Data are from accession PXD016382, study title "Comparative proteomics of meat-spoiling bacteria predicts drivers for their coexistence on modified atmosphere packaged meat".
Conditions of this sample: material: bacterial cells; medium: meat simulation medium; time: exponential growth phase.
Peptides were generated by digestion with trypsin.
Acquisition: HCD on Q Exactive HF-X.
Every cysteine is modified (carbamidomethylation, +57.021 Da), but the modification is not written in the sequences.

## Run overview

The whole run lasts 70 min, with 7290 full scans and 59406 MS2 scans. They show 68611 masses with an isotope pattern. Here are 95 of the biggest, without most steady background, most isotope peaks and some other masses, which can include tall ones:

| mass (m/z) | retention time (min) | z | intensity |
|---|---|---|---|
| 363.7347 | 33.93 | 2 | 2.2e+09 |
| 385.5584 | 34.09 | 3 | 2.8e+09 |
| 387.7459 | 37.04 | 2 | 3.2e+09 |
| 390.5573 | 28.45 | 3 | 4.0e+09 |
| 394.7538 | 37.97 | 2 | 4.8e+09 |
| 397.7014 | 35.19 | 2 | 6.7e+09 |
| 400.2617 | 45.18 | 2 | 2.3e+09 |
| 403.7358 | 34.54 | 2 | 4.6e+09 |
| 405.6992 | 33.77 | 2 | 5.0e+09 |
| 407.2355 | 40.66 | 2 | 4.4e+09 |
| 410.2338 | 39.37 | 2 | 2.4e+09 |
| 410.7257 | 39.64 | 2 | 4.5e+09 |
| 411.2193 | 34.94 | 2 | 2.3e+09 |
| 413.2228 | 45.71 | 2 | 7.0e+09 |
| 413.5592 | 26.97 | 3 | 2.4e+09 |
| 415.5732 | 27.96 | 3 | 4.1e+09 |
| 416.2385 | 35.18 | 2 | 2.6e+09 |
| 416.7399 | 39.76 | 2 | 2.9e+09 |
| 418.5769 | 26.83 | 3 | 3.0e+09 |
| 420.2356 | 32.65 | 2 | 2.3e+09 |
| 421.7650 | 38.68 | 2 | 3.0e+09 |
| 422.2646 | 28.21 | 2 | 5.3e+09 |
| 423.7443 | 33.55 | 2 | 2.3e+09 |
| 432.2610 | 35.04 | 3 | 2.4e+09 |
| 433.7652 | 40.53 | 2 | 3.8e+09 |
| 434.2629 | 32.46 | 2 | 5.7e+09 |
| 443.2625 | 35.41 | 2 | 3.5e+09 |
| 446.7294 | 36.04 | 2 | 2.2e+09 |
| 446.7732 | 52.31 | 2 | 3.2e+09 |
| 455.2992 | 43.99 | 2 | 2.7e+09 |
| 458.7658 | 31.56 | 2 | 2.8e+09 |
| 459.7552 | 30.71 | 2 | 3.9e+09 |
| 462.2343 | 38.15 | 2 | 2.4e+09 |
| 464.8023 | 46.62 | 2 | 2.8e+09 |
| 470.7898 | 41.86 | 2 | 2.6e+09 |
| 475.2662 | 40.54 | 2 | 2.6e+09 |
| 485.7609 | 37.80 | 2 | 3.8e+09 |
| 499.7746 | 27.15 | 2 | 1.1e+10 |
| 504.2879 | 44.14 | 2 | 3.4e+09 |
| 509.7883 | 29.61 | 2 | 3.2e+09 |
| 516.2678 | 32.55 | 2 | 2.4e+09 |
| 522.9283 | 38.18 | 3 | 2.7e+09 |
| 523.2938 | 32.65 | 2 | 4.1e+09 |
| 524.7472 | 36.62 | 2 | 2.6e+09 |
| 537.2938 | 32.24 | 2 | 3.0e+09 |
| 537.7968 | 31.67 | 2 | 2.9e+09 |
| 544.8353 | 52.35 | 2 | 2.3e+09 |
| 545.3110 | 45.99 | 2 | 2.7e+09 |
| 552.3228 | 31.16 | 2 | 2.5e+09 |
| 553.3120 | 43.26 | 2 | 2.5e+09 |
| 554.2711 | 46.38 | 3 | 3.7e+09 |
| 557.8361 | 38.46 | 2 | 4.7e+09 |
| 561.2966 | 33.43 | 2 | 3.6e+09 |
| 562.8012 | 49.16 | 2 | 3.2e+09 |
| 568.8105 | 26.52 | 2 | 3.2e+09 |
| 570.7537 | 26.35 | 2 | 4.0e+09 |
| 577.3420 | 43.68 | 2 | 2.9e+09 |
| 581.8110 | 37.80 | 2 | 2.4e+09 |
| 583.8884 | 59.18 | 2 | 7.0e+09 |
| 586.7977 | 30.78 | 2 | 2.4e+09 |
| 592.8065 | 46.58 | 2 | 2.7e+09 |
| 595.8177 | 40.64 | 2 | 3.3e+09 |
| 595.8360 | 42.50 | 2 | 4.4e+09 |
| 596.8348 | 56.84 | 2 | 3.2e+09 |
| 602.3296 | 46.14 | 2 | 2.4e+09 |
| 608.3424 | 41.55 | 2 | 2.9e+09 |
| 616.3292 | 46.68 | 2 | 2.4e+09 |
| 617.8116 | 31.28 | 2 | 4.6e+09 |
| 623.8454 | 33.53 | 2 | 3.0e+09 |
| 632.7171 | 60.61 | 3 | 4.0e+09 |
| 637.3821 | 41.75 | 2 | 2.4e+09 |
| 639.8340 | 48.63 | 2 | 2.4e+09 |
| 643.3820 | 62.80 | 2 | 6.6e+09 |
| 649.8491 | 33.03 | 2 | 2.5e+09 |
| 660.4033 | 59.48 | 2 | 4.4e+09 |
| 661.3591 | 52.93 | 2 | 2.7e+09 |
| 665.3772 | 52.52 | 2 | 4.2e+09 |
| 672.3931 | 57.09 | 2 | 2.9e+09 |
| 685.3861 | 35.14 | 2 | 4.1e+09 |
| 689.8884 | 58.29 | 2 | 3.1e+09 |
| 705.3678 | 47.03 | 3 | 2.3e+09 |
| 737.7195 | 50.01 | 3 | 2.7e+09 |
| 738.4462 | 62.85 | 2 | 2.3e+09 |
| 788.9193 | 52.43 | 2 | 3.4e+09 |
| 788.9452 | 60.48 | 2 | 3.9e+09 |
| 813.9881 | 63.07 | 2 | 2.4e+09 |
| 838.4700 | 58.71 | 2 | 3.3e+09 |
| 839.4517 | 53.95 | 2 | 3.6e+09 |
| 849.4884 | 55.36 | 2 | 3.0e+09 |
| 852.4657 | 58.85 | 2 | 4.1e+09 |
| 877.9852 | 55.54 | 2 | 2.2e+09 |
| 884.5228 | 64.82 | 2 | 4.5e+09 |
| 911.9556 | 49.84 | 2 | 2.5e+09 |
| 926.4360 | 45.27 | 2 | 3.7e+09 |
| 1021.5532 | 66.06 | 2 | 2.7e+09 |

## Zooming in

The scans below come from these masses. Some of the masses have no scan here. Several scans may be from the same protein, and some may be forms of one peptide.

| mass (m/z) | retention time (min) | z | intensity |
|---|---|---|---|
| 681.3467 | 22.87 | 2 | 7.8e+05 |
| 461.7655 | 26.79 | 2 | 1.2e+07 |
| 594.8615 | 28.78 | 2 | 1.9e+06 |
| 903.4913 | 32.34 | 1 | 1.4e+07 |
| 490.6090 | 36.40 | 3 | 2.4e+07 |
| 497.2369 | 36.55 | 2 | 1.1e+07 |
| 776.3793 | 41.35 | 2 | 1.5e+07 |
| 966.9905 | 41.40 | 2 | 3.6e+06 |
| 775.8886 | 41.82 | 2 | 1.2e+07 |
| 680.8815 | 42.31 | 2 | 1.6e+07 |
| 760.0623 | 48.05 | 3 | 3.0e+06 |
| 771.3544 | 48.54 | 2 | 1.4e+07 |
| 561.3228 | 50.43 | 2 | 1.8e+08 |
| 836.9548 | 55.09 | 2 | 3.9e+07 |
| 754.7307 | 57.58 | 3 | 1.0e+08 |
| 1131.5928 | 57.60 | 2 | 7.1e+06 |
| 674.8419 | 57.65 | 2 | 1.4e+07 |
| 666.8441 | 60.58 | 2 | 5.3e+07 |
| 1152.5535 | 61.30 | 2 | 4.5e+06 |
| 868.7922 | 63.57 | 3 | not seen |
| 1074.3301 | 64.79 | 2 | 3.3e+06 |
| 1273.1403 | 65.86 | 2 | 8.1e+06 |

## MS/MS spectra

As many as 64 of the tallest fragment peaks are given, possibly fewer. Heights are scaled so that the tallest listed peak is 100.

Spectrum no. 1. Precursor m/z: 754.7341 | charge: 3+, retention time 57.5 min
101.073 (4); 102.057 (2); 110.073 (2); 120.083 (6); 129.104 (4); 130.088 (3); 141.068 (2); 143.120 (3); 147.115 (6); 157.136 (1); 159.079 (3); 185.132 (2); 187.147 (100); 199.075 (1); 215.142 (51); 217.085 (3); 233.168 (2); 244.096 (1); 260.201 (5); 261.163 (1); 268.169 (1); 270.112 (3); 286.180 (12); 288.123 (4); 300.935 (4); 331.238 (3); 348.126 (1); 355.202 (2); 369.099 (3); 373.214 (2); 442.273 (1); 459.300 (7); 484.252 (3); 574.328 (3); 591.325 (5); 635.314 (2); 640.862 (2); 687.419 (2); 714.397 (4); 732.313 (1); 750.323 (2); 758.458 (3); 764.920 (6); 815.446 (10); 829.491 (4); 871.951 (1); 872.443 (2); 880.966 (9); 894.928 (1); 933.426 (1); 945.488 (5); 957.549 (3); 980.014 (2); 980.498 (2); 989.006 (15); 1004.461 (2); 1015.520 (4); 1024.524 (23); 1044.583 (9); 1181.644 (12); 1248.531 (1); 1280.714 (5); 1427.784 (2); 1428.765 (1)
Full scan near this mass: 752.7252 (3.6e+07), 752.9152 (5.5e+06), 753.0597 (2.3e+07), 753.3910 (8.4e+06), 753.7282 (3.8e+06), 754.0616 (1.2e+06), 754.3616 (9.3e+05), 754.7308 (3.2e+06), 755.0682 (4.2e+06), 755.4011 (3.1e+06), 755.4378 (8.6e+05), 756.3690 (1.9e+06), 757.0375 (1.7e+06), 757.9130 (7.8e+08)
Proposed sequence: TLASEMTTFVHSQAALDQAIK
Posterior probability: 99%
Protein: Tyrosine--tRNA ligase (tyrS, A0A1D2LXI2)
Ions assigned: {"y1 +K": 147.12, "y2 +I": 260.20, "y3 +A": 331.24, "y4 +Q": 459.30, "y5 +D": 574.33, "y6 +L": 687.42, "y7 +A": 758.46, "y8 +A": 829.49, "y9 +Q": 957.55, "y10 +S": 1044.58, "y11 +H": 1181.64, "y11++": 591.33, "y12 +V": 1280.71, "y12++": 640.86, "y13 +F": 1427.78, "y13++": 714.40, "y14++ +T": 764.92, "y15++ +T": 815.45, "y16++ +M": 880.97, "y17++ +E": 945.49, "y18++ +S": 989.01, "y19++ +A": 1024.52, "b2 +TL": 215.14, "b3 +A": 286.18, "b4 +S": 373.21, "y1-H2O": 129.10, "y1-NH3": 130.09, "y4-NH3": 442.27, "y18-NH3++": 980.50, "y19-H2O++": 1015.52, "b3-H2O": 268.17, "b4-H2O": 355.20, "b5-H2O": 484.25, "a2": 187.15, "AS-H2O internal": 141.07, "LA-CO internal": 157.14, "AS internal": 159.08, "LA internal": 185.13, "SE-H2O internal": 199.08, "SE internal": 217.09, "DQ internal": 244.10, "ASE-H2O internal": 270.11, "ASE internal": 288.12, "SEM internal": 348.13, "imm Q": 101.07, "imm E": 102.06, "imm H": 110.07, "imm F": 120.08}

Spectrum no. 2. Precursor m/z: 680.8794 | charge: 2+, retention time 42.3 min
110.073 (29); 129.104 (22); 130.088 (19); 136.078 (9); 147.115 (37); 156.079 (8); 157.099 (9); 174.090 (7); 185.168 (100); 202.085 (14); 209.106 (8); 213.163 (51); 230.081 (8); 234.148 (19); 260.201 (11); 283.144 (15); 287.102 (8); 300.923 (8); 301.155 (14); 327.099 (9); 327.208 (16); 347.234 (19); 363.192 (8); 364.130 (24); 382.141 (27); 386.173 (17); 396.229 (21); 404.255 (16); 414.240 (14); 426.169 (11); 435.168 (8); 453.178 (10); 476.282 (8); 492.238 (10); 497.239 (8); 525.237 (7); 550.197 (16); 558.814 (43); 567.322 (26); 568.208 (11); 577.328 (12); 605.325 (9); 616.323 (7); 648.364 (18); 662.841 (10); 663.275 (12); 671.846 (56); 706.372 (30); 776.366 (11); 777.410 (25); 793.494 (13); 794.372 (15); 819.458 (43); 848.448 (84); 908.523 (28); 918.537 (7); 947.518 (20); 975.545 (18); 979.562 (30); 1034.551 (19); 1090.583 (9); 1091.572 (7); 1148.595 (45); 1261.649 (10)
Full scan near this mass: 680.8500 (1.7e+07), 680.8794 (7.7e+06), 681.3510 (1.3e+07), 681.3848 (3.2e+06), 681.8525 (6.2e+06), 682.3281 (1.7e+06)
Proposed sequence: unidentified

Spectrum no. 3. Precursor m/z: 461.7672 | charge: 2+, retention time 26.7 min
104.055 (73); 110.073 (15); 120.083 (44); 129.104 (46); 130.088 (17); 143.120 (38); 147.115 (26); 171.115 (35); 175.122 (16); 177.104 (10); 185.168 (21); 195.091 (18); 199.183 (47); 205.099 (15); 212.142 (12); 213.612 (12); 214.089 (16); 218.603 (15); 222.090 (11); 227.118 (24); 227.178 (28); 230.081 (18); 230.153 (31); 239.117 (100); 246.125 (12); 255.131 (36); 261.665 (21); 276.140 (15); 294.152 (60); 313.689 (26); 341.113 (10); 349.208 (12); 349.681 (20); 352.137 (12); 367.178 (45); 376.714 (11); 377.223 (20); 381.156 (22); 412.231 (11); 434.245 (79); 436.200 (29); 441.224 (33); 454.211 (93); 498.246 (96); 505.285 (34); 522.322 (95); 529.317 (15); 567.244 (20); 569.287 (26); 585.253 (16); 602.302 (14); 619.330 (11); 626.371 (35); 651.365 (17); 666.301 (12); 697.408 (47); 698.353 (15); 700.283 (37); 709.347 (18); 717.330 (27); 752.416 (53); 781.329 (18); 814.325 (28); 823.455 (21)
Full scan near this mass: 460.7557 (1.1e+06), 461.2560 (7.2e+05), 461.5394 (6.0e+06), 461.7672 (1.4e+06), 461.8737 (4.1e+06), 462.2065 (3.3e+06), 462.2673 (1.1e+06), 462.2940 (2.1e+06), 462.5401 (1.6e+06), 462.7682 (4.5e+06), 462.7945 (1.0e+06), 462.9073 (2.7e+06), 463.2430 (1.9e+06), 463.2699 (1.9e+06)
Proposed sequence: VATEPHLR
Posterior probability: 99%
Protein: Tyrosine--tRNA ligase (tyrS, A0A1D2LXI2)
Ions assigned: {"y1 +R": 175.12, "y4 +PHL": 522.32, "y4++": 261.67, "y5 +E": 651.37, "y6 +T": 752.42, "y6++": 376.71, "y7 +A": 823.46, "y7++": 412.23, "b2 +VA": 171.12, "a2": 143.12, "imm H": 110.07}

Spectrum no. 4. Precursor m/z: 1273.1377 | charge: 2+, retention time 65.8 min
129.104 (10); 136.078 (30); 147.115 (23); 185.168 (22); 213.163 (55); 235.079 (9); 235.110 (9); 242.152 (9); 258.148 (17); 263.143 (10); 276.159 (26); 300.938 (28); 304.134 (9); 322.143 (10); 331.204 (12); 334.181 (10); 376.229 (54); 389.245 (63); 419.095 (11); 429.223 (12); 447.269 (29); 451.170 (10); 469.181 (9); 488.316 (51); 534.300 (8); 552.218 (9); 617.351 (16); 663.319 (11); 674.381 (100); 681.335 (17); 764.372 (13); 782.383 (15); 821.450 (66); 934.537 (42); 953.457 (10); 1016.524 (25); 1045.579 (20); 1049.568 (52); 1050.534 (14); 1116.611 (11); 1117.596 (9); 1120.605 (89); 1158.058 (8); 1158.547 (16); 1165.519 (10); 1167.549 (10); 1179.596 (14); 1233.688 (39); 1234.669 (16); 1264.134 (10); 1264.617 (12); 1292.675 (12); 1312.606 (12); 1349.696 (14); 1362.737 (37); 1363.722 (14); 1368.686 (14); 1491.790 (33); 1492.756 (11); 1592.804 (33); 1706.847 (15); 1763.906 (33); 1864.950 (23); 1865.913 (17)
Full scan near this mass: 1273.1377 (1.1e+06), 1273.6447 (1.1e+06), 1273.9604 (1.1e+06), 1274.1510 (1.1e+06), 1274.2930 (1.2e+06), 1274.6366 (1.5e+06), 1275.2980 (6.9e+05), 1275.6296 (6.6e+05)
Proposed sequence: IVYASM(ox)TGNTEEIADLFGEVLEK
Posterior probability: 99%
Protein: Flavodoxin (ykuP, A0A1D2K8N1)
Ions assigned: {"y1 +K": 147.12, "y2 +E": 276.16, "y3 +L": 389.25, "y4 +V": 488.32, "y5 +E": 617.35, "y6 +G": 674.38, "y7 +F": 821.45, "y8 +L": 934.54, "y9 +D": 1049.57, "y10 +A": 1120.61, "y11 +I": 1233.69, "y12 +E": 1362.74, "y13 +E": 1491.79, "y16 +GNT": 1763.91, "y17 +T": 1864.95, "b2 +IV": 213.16, "b3 +Y": 376.23, "b4 +A": 447.27, "b5 +S": 534.30, "b6 +M(ox)": 681.34, "b7 +T": 782.38, "b9 +GN": 953.46, "b12 +TEE": 1312.61, "y1-H2O": 129.10, "y2-H2O": 258.15, "y21-H2O++": 1158.06, "y21-NH3++": 1158.55, "b6-H2O": 663.32, "b7-H2O": 764.37, "a2": 185.17, "prec-H2O++": 1264.13, "prec-NH3++": 1264.62, "SM(ox) internal": 235.08, "YA internal": 235.11, "VY internal": 263.14, "YAS-H2O internal": 304.13, "YAS internal": 322.14, "VYA internal": 334.18, "YASM(ox) internal": 469.18, "imm Y": 136.08}

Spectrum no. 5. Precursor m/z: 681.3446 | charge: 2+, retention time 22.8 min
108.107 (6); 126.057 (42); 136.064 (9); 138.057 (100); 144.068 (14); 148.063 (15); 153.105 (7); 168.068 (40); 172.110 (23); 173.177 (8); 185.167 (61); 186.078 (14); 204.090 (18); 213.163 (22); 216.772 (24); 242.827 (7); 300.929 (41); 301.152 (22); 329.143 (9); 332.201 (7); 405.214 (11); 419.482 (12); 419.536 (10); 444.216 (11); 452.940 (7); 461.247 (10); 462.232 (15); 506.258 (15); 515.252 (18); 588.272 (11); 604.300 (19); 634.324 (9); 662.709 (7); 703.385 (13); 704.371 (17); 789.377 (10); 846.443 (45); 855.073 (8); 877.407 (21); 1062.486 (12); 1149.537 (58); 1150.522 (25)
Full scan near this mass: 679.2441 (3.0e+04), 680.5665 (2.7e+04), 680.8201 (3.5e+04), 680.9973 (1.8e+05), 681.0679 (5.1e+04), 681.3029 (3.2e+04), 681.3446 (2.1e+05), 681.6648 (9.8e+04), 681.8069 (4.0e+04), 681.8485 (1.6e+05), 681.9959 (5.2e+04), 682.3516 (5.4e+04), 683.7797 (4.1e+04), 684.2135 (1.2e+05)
Proposed sequence: IVSGQNEQTTER
Posterior probability: 95%
Protein: Nucleotide sugar dehydrogenase (CNY62_09185, A0A1D2KMW3)
Ions assigned: {"y3 +TER": 405.21, "y4 +T": 506.26, "y5 +Q": 634.32, "y7 +NE": 877.41, "y9 +GQ": 1062.49, "y10 +S": 1149.54, "b2 +IV": 213.16, "a2": 185.17}

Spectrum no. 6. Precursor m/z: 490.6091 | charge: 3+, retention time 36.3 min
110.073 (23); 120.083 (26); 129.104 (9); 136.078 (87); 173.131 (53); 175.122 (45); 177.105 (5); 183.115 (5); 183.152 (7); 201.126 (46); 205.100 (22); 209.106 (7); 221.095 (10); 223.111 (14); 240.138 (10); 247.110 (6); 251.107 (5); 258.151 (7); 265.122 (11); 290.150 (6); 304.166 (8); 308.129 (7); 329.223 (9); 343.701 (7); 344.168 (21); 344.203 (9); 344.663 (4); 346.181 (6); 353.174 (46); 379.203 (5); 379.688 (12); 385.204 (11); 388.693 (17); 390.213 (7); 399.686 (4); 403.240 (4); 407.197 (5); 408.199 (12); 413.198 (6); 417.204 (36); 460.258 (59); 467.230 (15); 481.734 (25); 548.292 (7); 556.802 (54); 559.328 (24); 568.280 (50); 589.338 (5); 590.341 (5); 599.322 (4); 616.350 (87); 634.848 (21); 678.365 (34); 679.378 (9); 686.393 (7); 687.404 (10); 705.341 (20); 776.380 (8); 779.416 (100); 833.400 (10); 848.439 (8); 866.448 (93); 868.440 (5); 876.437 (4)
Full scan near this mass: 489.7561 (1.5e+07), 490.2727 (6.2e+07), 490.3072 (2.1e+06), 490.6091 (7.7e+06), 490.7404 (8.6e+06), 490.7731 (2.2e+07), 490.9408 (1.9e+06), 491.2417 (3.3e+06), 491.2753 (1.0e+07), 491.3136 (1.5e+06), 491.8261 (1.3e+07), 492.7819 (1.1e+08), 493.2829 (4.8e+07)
Proposed sequence: ISGVPIVNNREDR with an M+1 precursor
Posterior probability: 85%
Close rivals: something else (15%)
Protein: Inosine-5'-monophosphate dehydrogenase (guaB, A0A1D2KFH5)
Ions assigned: {"y1 +R": 175.12, "y2 +D": 290.15, "y9++": 556.80, "y11++ +GV": 634.85, "y12++ +S": 678.37, "b2 +IS": 201.13, "b3 +G": 258.15, "b11++": 590.34, "y9-NH3++": 548.29, "b2-H2O": 183.12, "b3-H2O": 240.14, "a2": 173.13}
Another precursor seems to contribute: ISYGVGVER [z=2] - y2 304.17, y4 460.26, y5 559.33, y6 616.35, y7 779.42, y8 866.45

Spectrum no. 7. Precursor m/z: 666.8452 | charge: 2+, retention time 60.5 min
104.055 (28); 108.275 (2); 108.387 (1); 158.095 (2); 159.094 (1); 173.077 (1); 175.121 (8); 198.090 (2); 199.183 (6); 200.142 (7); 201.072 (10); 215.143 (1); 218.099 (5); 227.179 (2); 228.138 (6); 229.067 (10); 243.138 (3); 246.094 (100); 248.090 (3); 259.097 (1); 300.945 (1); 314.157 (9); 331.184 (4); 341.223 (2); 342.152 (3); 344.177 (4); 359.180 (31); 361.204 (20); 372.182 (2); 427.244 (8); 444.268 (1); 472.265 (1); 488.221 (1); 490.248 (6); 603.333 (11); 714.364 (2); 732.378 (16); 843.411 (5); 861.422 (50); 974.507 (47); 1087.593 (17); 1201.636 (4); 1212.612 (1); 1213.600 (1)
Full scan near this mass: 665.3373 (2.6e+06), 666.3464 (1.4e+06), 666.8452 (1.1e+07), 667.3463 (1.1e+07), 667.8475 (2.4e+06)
Proposed sequence: MNIIEELEWR
Posterior probability: 99%
Protein: Tyrosine--tRNA ligase (tyrS, A0A1D2LXI2)
Ions assigned: {"y1 +R": 175.12, "y2 +W": 361.20, "y3 +E": 490.25, "y4 +L": 603.33, "y5 +E": 732.38, "y6 +E": 861.42, "y7 +I": 974.51, "y8 +I": 1087.59, "y9 +N": 1201.64, "b2 +MN": 246.09, "b3 +I": 359.18, "b4 +I": 472.27, "y1-NH3": 158.10, "y2-NH3": 344.18, "y5-H2O": 714.36, "y6-H2O": 843.41, "b2-NH3": 229.07, "b3-NH3": 342.15, "a2": 218.10, "a3": 331.18, "a4": 444.27, "II-CO internal": 199.18, "NI-CO internal": 200.14, "IE-CO internal": 215.14, "II internal": 227.18, "NI internal": 228.14, "IE internal": 243.14, "EE internal": 259.10, "NII internal": 341.22, "IEE internal": 372.18, "imm M": 104.06, "imm W": 159.09}

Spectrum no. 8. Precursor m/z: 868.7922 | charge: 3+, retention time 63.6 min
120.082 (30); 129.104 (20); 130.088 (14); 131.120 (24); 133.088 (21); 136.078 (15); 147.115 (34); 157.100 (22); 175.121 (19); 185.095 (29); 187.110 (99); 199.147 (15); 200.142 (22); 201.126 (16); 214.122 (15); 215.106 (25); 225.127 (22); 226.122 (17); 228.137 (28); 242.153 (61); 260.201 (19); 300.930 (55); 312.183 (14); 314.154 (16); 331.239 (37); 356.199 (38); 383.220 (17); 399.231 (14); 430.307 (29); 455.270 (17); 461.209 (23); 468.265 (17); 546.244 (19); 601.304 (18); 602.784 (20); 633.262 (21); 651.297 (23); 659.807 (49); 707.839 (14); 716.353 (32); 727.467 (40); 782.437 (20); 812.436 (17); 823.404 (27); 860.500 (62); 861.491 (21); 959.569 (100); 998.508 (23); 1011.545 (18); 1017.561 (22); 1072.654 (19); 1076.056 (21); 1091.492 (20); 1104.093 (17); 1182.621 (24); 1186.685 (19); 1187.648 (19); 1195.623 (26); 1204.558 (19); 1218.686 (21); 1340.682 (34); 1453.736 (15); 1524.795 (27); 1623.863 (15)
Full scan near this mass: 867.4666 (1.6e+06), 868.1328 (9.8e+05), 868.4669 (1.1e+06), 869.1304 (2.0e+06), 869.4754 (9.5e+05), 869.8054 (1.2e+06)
Proposed sequence: DVPSFEGDKNSELNIVDW(ox)LVALK
Posterior probability: 40%
Close rivals: something else (60%)
Protein: Tyrosine--tRNA ligase (tyrS, A0A1D2LXI2), if the peptide is right
Ions assigned: {"y1 +K": 147.12, "y2 +L": 260.20, "y3 +A": 331.24, "y4 +V": 430.31, "y7 +DW(ox)L": 860.50, "y8 +V": 959.57, "y9 +I": 1072.65, "y21++": 1195.62, "b2 +DV": 215.11, "b15++": 823.40, "y1-H2O": 129.10, "y1-NH3": 130.09, "a2": 187.11, "PSFE internal": 461.21, "PSFEGD internal": 633.26, "imm F": 120.08}

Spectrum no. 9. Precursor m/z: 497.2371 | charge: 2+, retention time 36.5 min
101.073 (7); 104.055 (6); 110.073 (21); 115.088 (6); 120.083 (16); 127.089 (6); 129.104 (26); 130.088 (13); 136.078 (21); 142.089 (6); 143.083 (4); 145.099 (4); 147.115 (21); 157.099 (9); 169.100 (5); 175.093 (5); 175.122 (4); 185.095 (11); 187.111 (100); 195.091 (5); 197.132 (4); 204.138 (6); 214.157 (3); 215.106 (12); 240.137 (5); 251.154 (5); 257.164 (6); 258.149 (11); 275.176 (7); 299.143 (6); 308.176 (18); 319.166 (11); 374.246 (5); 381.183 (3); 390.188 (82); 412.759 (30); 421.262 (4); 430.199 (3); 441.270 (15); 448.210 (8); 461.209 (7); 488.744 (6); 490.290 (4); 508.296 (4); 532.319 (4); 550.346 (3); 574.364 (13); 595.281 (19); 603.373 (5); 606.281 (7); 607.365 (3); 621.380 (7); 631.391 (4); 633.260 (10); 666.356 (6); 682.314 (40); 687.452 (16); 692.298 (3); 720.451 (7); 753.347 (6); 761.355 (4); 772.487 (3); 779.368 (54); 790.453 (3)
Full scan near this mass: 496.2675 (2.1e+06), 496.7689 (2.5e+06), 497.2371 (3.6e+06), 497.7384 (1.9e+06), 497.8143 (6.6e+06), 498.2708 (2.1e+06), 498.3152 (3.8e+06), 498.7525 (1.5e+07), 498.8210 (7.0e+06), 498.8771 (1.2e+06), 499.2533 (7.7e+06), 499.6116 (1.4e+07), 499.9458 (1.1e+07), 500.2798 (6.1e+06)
Proposed sequence: DVPSFEGDK
Posterior probability: 99%
Protein: Tyrosine--tRNA ligase (tyrS, A0A1D2LXI2)
Ions assigned: {"y1 +K": 147.12, "y3 +GD": 319.17, "y4 +E": 448.21, "y5 +F": 595.28, "y6 +S": 682.31, "y7 +P": 779.37, "y7++": 390.19, "b2 +DV": 215.11, "y1-H2O": 129.10, "y1-NH3": 130.09, "y4-H2O": 430.20, "y7-H2O": 761.36, "b4-H2O": 381.18, "a2": 187.11, "PS-CO internal": 157.10, "PS internal": 185.10, "VP internal": 197.13, "PSFE internal": 461.21, "PSFEGD internal": 633.26, "imm F": 120.08}
Another precursor seems to contribute: LGHLSLVQK [z=2] - y2 275.18, b3 308.18, y3 374.25, b4 421.26, b5 508.30, y5 574.36, b6 621.38, y6 687.45, b7 720.45

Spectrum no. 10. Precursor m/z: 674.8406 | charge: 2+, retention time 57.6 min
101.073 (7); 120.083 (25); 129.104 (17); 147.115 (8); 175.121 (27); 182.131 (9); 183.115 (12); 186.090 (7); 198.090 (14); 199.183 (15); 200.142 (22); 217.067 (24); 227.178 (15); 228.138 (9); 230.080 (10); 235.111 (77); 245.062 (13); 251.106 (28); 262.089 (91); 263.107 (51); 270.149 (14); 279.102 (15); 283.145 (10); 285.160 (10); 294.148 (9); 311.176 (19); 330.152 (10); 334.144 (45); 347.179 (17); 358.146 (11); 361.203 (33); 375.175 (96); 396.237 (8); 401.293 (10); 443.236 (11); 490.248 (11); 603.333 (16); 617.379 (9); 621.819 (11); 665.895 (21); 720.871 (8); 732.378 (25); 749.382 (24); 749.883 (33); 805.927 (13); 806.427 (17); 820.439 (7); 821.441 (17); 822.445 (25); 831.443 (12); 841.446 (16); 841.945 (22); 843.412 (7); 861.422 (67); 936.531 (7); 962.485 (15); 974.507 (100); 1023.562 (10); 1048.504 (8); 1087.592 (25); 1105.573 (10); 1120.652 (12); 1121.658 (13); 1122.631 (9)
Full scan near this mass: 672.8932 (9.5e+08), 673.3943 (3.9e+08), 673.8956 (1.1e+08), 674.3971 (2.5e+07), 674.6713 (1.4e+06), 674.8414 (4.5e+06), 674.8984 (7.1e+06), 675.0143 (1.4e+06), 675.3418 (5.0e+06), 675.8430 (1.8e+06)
Relative to scan 7, the neutral mass is about 15.99 Da heavier. Shared peaks include scan 7's y1, y2, y3, y4, y5, y6, y7 and y8. Moved by the same mass: scan 7's b2 to 262.09, b3 to 375.18.
Proposed sequence: M(ox)NIIEELEWR
Posterior probability: 99%
Protein: Tyrosine--tRNA ligase (tyrS, A0A1D2LXI2)
Ions assigned: {"y1 +R": 175.12, "y2 +W": 361.20, "y3 +E": 490.25, "y4 +L": 603.33, "y5 +E": 732.38, "y6 +E": 861.42, "y7 +I": 974.51, "y8 +I": 1087.59, "b2 +M(ox)N": 262.09, "b3 +I": 375.18, "y6-H2O": 843.41, "b2-CH4SO": 198.09, "b2-NH3": 245.06, "b3-CH4SO": 311.18, "b3-NH3": 358.15, "a3": 347.18}

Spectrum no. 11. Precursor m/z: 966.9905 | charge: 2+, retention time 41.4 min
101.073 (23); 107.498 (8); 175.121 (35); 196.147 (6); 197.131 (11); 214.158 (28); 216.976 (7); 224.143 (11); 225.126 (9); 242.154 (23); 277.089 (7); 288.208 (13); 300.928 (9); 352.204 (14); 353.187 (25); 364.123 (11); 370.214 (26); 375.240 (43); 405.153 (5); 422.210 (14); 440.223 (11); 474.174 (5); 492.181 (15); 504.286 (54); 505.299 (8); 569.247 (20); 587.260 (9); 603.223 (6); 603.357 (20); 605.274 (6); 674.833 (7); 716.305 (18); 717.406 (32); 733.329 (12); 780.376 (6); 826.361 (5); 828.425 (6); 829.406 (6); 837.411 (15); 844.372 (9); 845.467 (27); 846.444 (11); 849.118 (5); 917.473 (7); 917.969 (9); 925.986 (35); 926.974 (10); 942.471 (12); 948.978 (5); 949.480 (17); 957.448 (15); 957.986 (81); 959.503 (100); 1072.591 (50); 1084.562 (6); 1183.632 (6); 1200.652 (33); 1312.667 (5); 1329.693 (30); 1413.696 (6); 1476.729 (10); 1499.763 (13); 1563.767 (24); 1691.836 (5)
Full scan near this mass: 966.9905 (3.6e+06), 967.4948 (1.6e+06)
Proposed sequence: QLQSM(ox)EQINQNVESLR
Posterior probability: 99%
Protein: Tyrosine--tRNA ligase (tyrS, A0A1D2LXI2)
Ions assigned: {"y1 +R": 175.12, "y2 +L": 288.21, "y3 +S": 375.24, "y4 +E": 504.29, "y5 +V": 603.36, "y6 +N": 717.41, "y7 +Q": 845.47, "y8 +N": 959.50, "y9 +I": 1072.59, "y10 +Q": 1200.65, "y11 +E": 1329.69, "y12 +M(ox)": 1476.73, "y13 +S": 1563.77, "y14 +Q": 1691.84, "b2 +QL": 242.15, "b3 +Q": 370.21, "b6 +SM(ox)E": 733.33, "y8-NH3": 942.47, "y10-NH3": 1183.63, "y11-NH3": 1312.67, "y13-CH4SO": 1499.76, "y14-H2O++": 837.41, "b2-H2O": 224.14, "b2-NH3": 225.13, "b3-H2O": 352.20, "b3-NH3": 353.19, "b4-NH3": 440.22, "b5-NH3": 587.26, "b6-NH3": 716.31, "b8-NH3": 957.45, "a1": 101.07, "a2": 214.16, "prec-H2O++": 957.99, "M(ox)E internal": 277.09, "SM(ox)E internal": 364.12, "M(ox)EQ internal": 405.15, "QSM(ox)E internal": 492.18}

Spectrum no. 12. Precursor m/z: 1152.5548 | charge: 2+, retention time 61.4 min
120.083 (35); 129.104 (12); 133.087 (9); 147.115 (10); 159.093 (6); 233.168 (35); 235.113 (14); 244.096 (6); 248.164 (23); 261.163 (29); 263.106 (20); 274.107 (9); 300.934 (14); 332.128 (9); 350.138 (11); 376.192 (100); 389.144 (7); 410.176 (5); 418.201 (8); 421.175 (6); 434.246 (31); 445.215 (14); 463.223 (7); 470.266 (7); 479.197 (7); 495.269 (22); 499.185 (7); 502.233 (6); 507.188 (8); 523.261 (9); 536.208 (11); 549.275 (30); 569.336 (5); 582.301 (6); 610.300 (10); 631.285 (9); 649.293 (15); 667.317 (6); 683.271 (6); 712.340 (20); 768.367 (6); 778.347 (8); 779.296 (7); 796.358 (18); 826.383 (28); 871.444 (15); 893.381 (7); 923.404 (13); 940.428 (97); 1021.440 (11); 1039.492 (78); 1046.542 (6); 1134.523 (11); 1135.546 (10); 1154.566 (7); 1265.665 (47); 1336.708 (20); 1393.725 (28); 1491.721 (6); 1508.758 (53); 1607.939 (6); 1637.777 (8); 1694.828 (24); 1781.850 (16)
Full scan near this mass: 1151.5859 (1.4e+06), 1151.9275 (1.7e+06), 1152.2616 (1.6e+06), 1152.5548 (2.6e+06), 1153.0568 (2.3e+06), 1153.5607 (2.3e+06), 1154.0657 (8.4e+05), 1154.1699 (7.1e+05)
Proposed sequence: LFDFSGEN(deam)GAILVNNYDWTK
Posterior probability: 99%
Protein: Tyrosine--tRNA ligase (tyrS, A0A1D2LXI2)
Ions assigned: {"y1 +K": 147.12, "y2 +T": 248.16, "y3 +W": 434.25, "y4 +D": 549.28, "y5 +Y": 712.34, "y6 +N": 826.38, "y7 +N": 940.43, "y8 +V": 1039.49, "y10 +IL": 1265.67, "y11 +A": 1336.71, "y12 +G": 1393.73, "y13 +N(deam)": 1508.76, "y15 +GE": 1694.83, "y16 +S": 1781.85, "b2 +LF": 261.16, "b3 +D": 376.19, "b4 +F": 523.26, "b5 +S": 610.30, "b6 +G": 667.32, "b7 +E": 796.36, "y1-H2O": 129.10, "y7-NH3": 923.40, "y13-NH3": 1491.72, "b7-H2O": 778.35, "b8-H2O": 893.38, "b10-H2O": 1021.44, "b11-H2O": 1134.52, "a2": 233.17, "a4": 495.27, "a5": 582.30, "a7": 768.37, "FS internal": 235.11, "N(deam)GA internal": 244.10, "FD internal": 263.11, "SGE internal": 274.11, "DFS-H2O internal": 332.13, "DFS internal": 350.14, "FDF internal": 410.18, "FSGE internal": 421.18, "NNYD internal": 507.19, "imm F": 120.08, "imm W": 159.09}

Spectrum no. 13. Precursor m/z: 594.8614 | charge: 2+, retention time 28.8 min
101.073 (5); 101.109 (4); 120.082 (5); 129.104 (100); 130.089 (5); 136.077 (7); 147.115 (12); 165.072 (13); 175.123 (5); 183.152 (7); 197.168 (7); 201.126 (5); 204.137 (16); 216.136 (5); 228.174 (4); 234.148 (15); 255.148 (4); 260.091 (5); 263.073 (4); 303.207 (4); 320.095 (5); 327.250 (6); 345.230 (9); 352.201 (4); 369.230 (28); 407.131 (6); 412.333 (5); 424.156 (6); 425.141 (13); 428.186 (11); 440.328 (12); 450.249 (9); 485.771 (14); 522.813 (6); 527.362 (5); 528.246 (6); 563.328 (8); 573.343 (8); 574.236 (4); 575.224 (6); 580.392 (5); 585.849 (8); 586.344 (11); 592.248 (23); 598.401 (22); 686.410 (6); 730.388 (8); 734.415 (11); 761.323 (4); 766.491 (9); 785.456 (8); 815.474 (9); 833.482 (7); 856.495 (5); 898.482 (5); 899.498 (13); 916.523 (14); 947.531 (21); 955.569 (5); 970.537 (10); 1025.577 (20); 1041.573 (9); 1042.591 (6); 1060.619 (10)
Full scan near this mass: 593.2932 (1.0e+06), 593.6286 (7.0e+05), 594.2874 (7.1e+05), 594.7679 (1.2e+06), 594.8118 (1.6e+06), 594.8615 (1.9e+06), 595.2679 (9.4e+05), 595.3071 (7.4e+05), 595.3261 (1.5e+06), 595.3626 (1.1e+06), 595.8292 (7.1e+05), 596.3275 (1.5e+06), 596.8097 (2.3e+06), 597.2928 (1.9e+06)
Proposed sequence: KINVTTQAVSK
Posterior probability: 99%
Protein: Putative transcriptional regulator (BTBSAS_60045, A0A2X0SB05)
Ions assigned: {"y1 +K": 147.12, "y2 +S": 234.15, "y7": 734.42, "y8 +V": 833.48, "y9 +N": 947.53, "y10 +I": 1060.62, "b7": 785.46, "b8 +A": 856.50, "b9 +V": 955.57, "b10 +S": 1042.59, "y1-H2O": 129.10, "y1-NH3": 130.09, "y2-H2O": 216.14, "y8-H2O": 815.47, "b10-NH3": 1025.58, "a1": 101.11, "prec-H2O++": 585.85, "prec-NH3++": 586.34, "imm Q": 101.07}

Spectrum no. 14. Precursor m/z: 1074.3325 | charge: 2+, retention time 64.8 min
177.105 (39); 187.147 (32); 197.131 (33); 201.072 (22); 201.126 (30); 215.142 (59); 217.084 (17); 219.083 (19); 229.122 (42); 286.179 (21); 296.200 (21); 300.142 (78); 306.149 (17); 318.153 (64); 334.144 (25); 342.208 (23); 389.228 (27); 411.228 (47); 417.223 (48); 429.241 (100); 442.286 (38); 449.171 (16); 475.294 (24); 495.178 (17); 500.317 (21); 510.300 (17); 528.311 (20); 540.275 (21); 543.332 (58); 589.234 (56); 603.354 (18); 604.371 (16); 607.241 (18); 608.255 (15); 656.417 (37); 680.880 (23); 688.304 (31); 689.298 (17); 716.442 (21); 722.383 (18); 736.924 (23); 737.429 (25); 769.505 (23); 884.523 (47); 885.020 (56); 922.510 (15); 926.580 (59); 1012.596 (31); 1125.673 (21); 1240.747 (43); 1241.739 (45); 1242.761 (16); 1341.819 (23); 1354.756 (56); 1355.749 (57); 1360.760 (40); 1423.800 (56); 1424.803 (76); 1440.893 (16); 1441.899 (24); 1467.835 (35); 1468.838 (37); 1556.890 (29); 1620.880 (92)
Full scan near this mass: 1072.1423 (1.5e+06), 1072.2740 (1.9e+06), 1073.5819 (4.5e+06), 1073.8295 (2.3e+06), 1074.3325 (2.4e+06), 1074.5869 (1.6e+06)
Proposed sequence: unassigned

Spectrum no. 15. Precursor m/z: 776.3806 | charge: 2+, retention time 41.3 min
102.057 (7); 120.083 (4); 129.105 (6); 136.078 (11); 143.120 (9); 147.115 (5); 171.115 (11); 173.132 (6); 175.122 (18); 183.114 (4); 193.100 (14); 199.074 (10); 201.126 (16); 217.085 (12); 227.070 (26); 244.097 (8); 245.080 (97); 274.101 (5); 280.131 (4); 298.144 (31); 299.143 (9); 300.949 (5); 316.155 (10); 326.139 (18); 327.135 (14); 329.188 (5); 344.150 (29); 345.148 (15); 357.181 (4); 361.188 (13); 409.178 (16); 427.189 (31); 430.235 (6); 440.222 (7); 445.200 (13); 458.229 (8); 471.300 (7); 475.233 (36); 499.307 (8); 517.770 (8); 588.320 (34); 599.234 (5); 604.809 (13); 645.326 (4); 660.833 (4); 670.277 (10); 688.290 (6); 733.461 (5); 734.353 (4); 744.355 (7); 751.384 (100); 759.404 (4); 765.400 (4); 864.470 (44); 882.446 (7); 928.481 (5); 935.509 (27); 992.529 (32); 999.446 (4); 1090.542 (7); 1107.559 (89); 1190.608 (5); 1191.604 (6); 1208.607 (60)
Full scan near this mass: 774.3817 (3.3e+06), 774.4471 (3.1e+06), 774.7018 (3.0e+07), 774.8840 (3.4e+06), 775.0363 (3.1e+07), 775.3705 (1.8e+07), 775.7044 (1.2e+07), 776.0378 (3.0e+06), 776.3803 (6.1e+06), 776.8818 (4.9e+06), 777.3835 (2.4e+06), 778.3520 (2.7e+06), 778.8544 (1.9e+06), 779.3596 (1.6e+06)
Proposed sequence: EDVTN(deam)GAIYINGER
Posterior probability: 99%
Protein: Tyrosine--tRNA ligase (tyrS, A0A1D2LXI2)
Ions assigned: {"y1 +R": 175.12, "y3 +GE": 361.19, "y4 +N": 475.23, "y5 +I": 588.32, "y6 +Y": 751.38, "y7 +I": 864.47, "y8 +A": 935.51, "y9 +G": 992.53, "y10 +N(deam)": 1107.56, "y11 +T": 1208.61, "y11++": 604.81, "b2 +ED": 245.08, "b3 +V": 344.15, "b4 +T": 445.20, "b7 +N(deam)GA": 688.29, "y6-NH3": 734.35, "y10-NH3": 1090.54, "y11-H2O": 1190.61, "b2-H2O": 227.07, "b3-H2O": 326.14, "b4-H2O": 427.19, "b6-H2O": 599.23, "b7-H2O": 670.28, "a1": 102.06, "a2": 217.09, "a3": 316.16, "VT-CO internal": 173.13, "VT-H2O internal": 183.11, "VT internal": 201.13, "N(deam)GA internal": 244.10, "TN(deam)GA internal": 345.15, "N(deam)GAI internal": 357.18, "imm Y": 136.08, "y11-H2O 13C": 1191.60}

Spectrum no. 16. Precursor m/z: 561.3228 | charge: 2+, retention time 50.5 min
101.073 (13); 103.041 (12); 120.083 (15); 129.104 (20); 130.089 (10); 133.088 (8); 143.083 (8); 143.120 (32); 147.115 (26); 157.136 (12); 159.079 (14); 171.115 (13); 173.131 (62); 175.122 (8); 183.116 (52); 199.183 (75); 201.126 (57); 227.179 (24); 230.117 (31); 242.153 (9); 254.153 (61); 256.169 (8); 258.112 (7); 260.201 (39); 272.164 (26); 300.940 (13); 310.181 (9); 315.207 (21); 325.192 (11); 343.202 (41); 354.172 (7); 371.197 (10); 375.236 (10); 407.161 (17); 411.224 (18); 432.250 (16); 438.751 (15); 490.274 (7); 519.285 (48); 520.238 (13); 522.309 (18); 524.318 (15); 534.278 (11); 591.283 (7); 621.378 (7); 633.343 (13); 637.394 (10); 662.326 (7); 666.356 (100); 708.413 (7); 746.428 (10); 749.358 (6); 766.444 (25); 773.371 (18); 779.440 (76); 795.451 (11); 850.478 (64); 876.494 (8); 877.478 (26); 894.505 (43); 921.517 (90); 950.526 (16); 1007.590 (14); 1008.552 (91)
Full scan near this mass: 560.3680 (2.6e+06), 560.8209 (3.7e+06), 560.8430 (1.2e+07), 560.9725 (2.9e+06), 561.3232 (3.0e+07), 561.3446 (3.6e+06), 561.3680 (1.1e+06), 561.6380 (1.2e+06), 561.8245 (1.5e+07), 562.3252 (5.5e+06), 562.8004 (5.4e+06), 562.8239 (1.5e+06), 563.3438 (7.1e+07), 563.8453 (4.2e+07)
Proposed sequence: ISAALFSGDIK
Posterior probability: 99%
Protein: Tyrosine--tRNA ligase (tyrS, A0A1D2LXI2)
Ions assigned: {"y1 +K": 147.12, "y2 +I": 260.20, "y4 +GD": 432.25, "y5 +S": 519.29, "y6 +F": 666.36, "y7 +L": 779.44, "y8 +A": 850.48, "y9 +A": 921.52, "y10 +S": 1008.55, "b2 +IS": 201.13, "b3 +A": 272.16, "b4 +A": 343.20, "y1-H2O": 129.10, "y1-NH3": 130.09, "b2-H2O": 183.12, "b3-H2O": 254.15, "b4-H2O": 325.19, "a2": 173.13, "a4": 315.21, "AA internal": 143.08, "SA internal": 159.08, "SAA internal": 230.12, "AAL internal": 256.17, "FSGD internal": 407.16, "imm F": 120.08}

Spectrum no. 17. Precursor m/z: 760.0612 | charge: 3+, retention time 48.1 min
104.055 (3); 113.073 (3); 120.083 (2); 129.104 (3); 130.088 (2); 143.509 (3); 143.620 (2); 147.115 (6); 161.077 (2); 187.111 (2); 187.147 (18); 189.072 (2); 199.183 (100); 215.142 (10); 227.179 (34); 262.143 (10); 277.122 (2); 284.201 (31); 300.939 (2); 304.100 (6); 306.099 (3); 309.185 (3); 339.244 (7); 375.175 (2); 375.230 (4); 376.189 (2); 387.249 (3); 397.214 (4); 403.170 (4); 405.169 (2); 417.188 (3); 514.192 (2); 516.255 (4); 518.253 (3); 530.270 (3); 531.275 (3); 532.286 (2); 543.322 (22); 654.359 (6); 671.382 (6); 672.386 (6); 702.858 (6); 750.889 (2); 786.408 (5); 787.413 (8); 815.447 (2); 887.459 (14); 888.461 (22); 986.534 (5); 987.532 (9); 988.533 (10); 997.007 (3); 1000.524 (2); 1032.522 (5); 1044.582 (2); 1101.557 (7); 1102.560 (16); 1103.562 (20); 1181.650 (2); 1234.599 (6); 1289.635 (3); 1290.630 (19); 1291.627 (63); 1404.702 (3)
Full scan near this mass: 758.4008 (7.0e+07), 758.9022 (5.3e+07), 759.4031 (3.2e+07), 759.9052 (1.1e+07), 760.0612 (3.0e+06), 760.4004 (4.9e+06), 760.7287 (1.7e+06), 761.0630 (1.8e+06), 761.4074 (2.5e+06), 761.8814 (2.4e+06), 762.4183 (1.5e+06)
Against scan 1, this peptide measures about 15.98 Da heavier. The peaks in common include that scan's b2, y1, y10, y11 and y15++. Shifted by that mass, divided by the ion's charge: scan 1's y18++ to 997.01, y19++ to 1032.52.
Proposed sequence: TLASEM(ox)TTFVHSQAALDQAIK
Posterior probability: 90%
Protein: Tyrosine--tRNA ligase (tyrS, A0A1D2LXI2)
Ions assigned: {"y1 +K": 147.12, "y10": 1044.58, "y11 +H": 1181.65, "y15++": 815.45, "y18++ +SEM(ox)": 997.01, "y19++ +A": 1032.52, "b2 +TL": 215.14, "b11": 1234.60, "y1-H2O": 129.10, "y1-NH3": 130.09, "y19-CH4SO++": 1000.52, "a2": 187.15, "imm M": 104.06, "imm F": 120.08}

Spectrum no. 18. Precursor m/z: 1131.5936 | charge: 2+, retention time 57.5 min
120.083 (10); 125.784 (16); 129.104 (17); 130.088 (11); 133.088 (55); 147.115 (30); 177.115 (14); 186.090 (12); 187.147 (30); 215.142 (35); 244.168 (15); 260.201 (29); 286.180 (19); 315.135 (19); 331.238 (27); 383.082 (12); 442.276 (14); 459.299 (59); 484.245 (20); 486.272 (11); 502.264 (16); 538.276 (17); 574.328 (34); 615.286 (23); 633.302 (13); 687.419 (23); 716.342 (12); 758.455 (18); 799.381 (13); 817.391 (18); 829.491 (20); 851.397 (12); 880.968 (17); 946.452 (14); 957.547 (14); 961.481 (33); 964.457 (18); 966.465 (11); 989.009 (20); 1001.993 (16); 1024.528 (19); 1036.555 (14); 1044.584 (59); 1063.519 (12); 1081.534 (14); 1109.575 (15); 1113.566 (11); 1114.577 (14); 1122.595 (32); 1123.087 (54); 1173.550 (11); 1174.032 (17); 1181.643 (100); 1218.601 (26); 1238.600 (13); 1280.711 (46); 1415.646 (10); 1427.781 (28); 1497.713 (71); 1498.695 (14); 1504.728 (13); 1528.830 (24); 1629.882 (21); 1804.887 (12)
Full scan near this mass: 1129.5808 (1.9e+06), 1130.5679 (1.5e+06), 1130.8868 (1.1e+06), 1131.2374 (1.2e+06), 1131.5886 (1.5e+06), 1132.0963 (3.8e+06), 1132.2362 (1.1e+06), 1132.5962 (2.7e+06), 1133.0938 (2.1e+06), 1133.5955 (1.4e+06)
Same neutral mass as scan 1, at another charge and at about the same time. The peaks in common include scan 1's y9, y10, y11, y12, y13, y16++, y18++ and y19++.
Proposed sequence: TLASEMTTFVHSQAALDQAIK
Posterior probability: 99%
Protein: Tyrosine--tRNA ligase (tyrS, A0A1D2LXI2)
Ions assigned: {"y1 +K": 147.12, "y2 +I": 260.20, "y3 +A": 331.24, "y4 +Q": 459.30, "y5 +D": 574.33, "y6 +L": 687.42, "y7 +A": 758.46, "y8 +A": 829.49, "y9 +Q": 957.55, "y10 +S": 1044.58, "y11 +H": 1181.64, "y12 +V": 1280.71, "y13 +F": 1427.78, "y14 +T": 1528.83, "y15 +T": 1629.88, "y16++ +M": 880.97, "y18++ +SE": 989.01, "y19++ +A": 1024.53, "b2 +TL": 215.14, "b3 +A": 286.18, "b5 +SE": 502.26, "b6 +M": 633.30, "b10": 1081.53, "b11 +H": 1218.60, "b14 +SQA": 1504.73, "b18++": 966.47, "b19++ +A": 1001.99, "y1-H2O": 129.10, "y1-NH3": 130.09, "y4-NH3": 442.28, "b5-H2O": 484.25, "b6-H2O": 615.29, "b7-H2O": 716.34, "b8-H2O": 817.39, "b9-H2O": 964.46, "b10-H2O": 1063.52, "a2": 187.15, "prec-H2O++": 1122.60, "prec-NH3++": 1123.09, "DQA internal": 315.14, "imm F": 120.08}

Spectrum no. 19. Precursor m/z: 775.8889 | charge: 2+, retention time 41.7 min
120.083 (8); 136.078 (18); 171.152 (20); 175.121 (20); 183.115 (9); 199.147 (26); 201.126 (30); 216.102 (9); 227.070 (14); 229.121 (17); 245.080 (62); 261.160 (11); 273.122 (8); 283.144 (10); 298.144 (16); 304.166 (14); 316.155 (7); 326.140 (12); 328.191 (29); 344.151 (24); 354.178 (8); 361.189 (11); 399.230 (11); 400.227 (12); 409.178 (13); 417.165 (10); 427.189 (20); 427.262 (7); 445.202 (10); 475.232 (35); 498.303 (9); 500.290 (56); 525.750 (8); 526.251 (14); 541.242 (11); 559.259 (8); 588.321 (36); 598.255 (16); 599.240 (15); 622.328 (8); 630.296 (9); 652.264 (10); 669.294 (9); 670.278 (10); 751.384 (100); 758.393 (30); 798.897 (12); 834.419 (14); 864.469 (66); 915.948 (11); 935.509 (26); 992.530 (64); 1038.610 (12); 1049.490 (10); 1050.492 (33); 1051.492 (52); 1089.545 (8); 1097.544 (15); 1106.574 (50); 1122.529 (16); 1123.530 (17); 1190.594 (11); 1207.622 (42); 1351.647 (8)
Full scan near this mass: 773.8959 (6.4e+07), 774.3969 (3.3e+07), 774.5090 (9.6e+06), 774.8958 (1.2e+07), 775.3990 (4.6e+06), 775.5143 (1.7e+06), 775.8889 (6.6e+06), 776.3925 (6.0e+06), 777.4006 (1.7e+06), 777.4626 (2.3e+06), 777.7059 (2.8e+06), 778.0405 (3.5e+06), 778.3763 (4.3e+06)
Relative to scan 15, the neutral mass is about 0.98 Da lighter. The peaks in common include scan 15's y1, y3, y4, y5, y6, y7, y8 and y9. Moved by the same mass: scan 15's y10 to 1106.57, y11 to 1207.62.
Proposed sequence: EDVTNGAIYINGER
Posterior probability: 99%
Protein: Tyrosine--tRNA ligase (tyrS, A0A1D2LXI2)
Ions assigned: {"y1 +R": 175.12, "y2 +E": 304.17, "y3 +G": 361.19, "y4 +N": 475.23, "y5 +I": 588.32, "y6 +Y": 751.38, "y7 +I": 864.47, "y8 +A": 935.51, "y9 +G": 992.53, "y10 +N": 1106.57, "y11 +T": 1207.62, "b2 +ED": 245.08, "b3 +V": 344.15, "b4 +T": 445.20, "y10-NH3": 1089.55, "y11-NH3": 1190.59, "b2-H2O": 227.07, "b3-H2O": 326.14, "b4-H2O": 427.19, "b6-H2O": 598.26, "b6-NH3": 599.24, "b7-H2O": 669.29, "b7-NH3": 670.28, "a3": 316.16, "VT-H2O internal": 183.12, "VT internal": 201.13, "TN internal": 216.10, "TNG internal": 273.12, "imm Y": 136.08}

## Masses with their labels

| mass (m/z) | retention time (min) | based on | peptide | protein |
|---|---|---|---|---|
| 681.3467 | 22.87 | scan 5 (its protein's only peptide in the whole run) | IVSGQNEQTTER | Nucleotide sugar dehydrogenase (A0A1D2KMW3) (rests on one peptide) |
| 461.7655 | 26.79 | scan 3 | VATEPHLR | tyrS |
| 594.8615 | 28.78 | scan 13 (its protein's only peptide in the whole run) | KINVTTQAVSK | Putative transcriptional regulator (A0A2X0SB05) (rests on one peptide) |
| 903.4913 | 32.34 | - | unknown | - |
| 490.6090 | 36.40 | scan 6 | ISGVPIVNNREDR with an M+1 precursor | guaB |
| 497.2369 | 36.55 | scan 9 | DVPSFEGDK | tyrS |
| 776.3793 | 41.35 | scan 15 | EDVTN(deam)GAIYINGER | tyrS |
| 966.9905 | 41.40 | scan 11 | QLQSM(ox)EQINQNVESLR | tyrS |
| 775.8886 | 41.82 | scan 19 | EDVTNGAIYINGER | tyrS |
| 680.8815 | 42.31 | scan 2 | unknown | - |
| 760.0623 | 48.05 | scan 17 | TLASEM(ox)TTFVHSQAALDQAIK | tyrS |
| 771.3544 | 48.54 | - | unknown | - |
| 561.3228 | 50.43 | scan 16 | ISAALFSGDIK | tyrS |
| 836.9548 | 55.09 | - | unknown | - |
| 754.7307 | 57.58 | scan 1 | TLASEMTTFVHSQAALDQAIK | tyrS |
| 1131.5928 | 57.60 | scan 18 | TLASEMTTFVHSQAALDQAIK | tyrS |
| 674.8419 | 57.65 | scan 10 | M(ox)NIIEELEWR | tyrS |
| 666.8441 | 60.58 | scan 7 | MNIIEELEWR | tyrS |
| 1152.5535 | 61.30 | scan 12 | LFDFSGEN(deam)GAILVNNYDWTK | tyrS |
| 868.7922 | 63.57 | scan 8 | DVPSFEGDKNSELNIVDW(ox)LVALK (only a guess) | tyrS, if the peptide is right |
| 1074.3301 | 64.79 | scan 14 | unknown | - |
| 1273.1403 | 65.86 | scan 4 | IVYASM(ox)TGNTEEIADLFGEVLEK | ykuP |

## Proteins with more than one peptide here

- Scans 1, 3, 7, 9, 10, 11, 12, 15, 16, 17, 18 and 19: 8 peptides of Tyrosine--tRNA ligase (tyrS, A0A1D2LXI2). These scans cover residues 1-10, 87-102, 108-127, 285-292, 297-328, 341-349 and 373-386 of its 420 residues. Scan 8 may belong here too.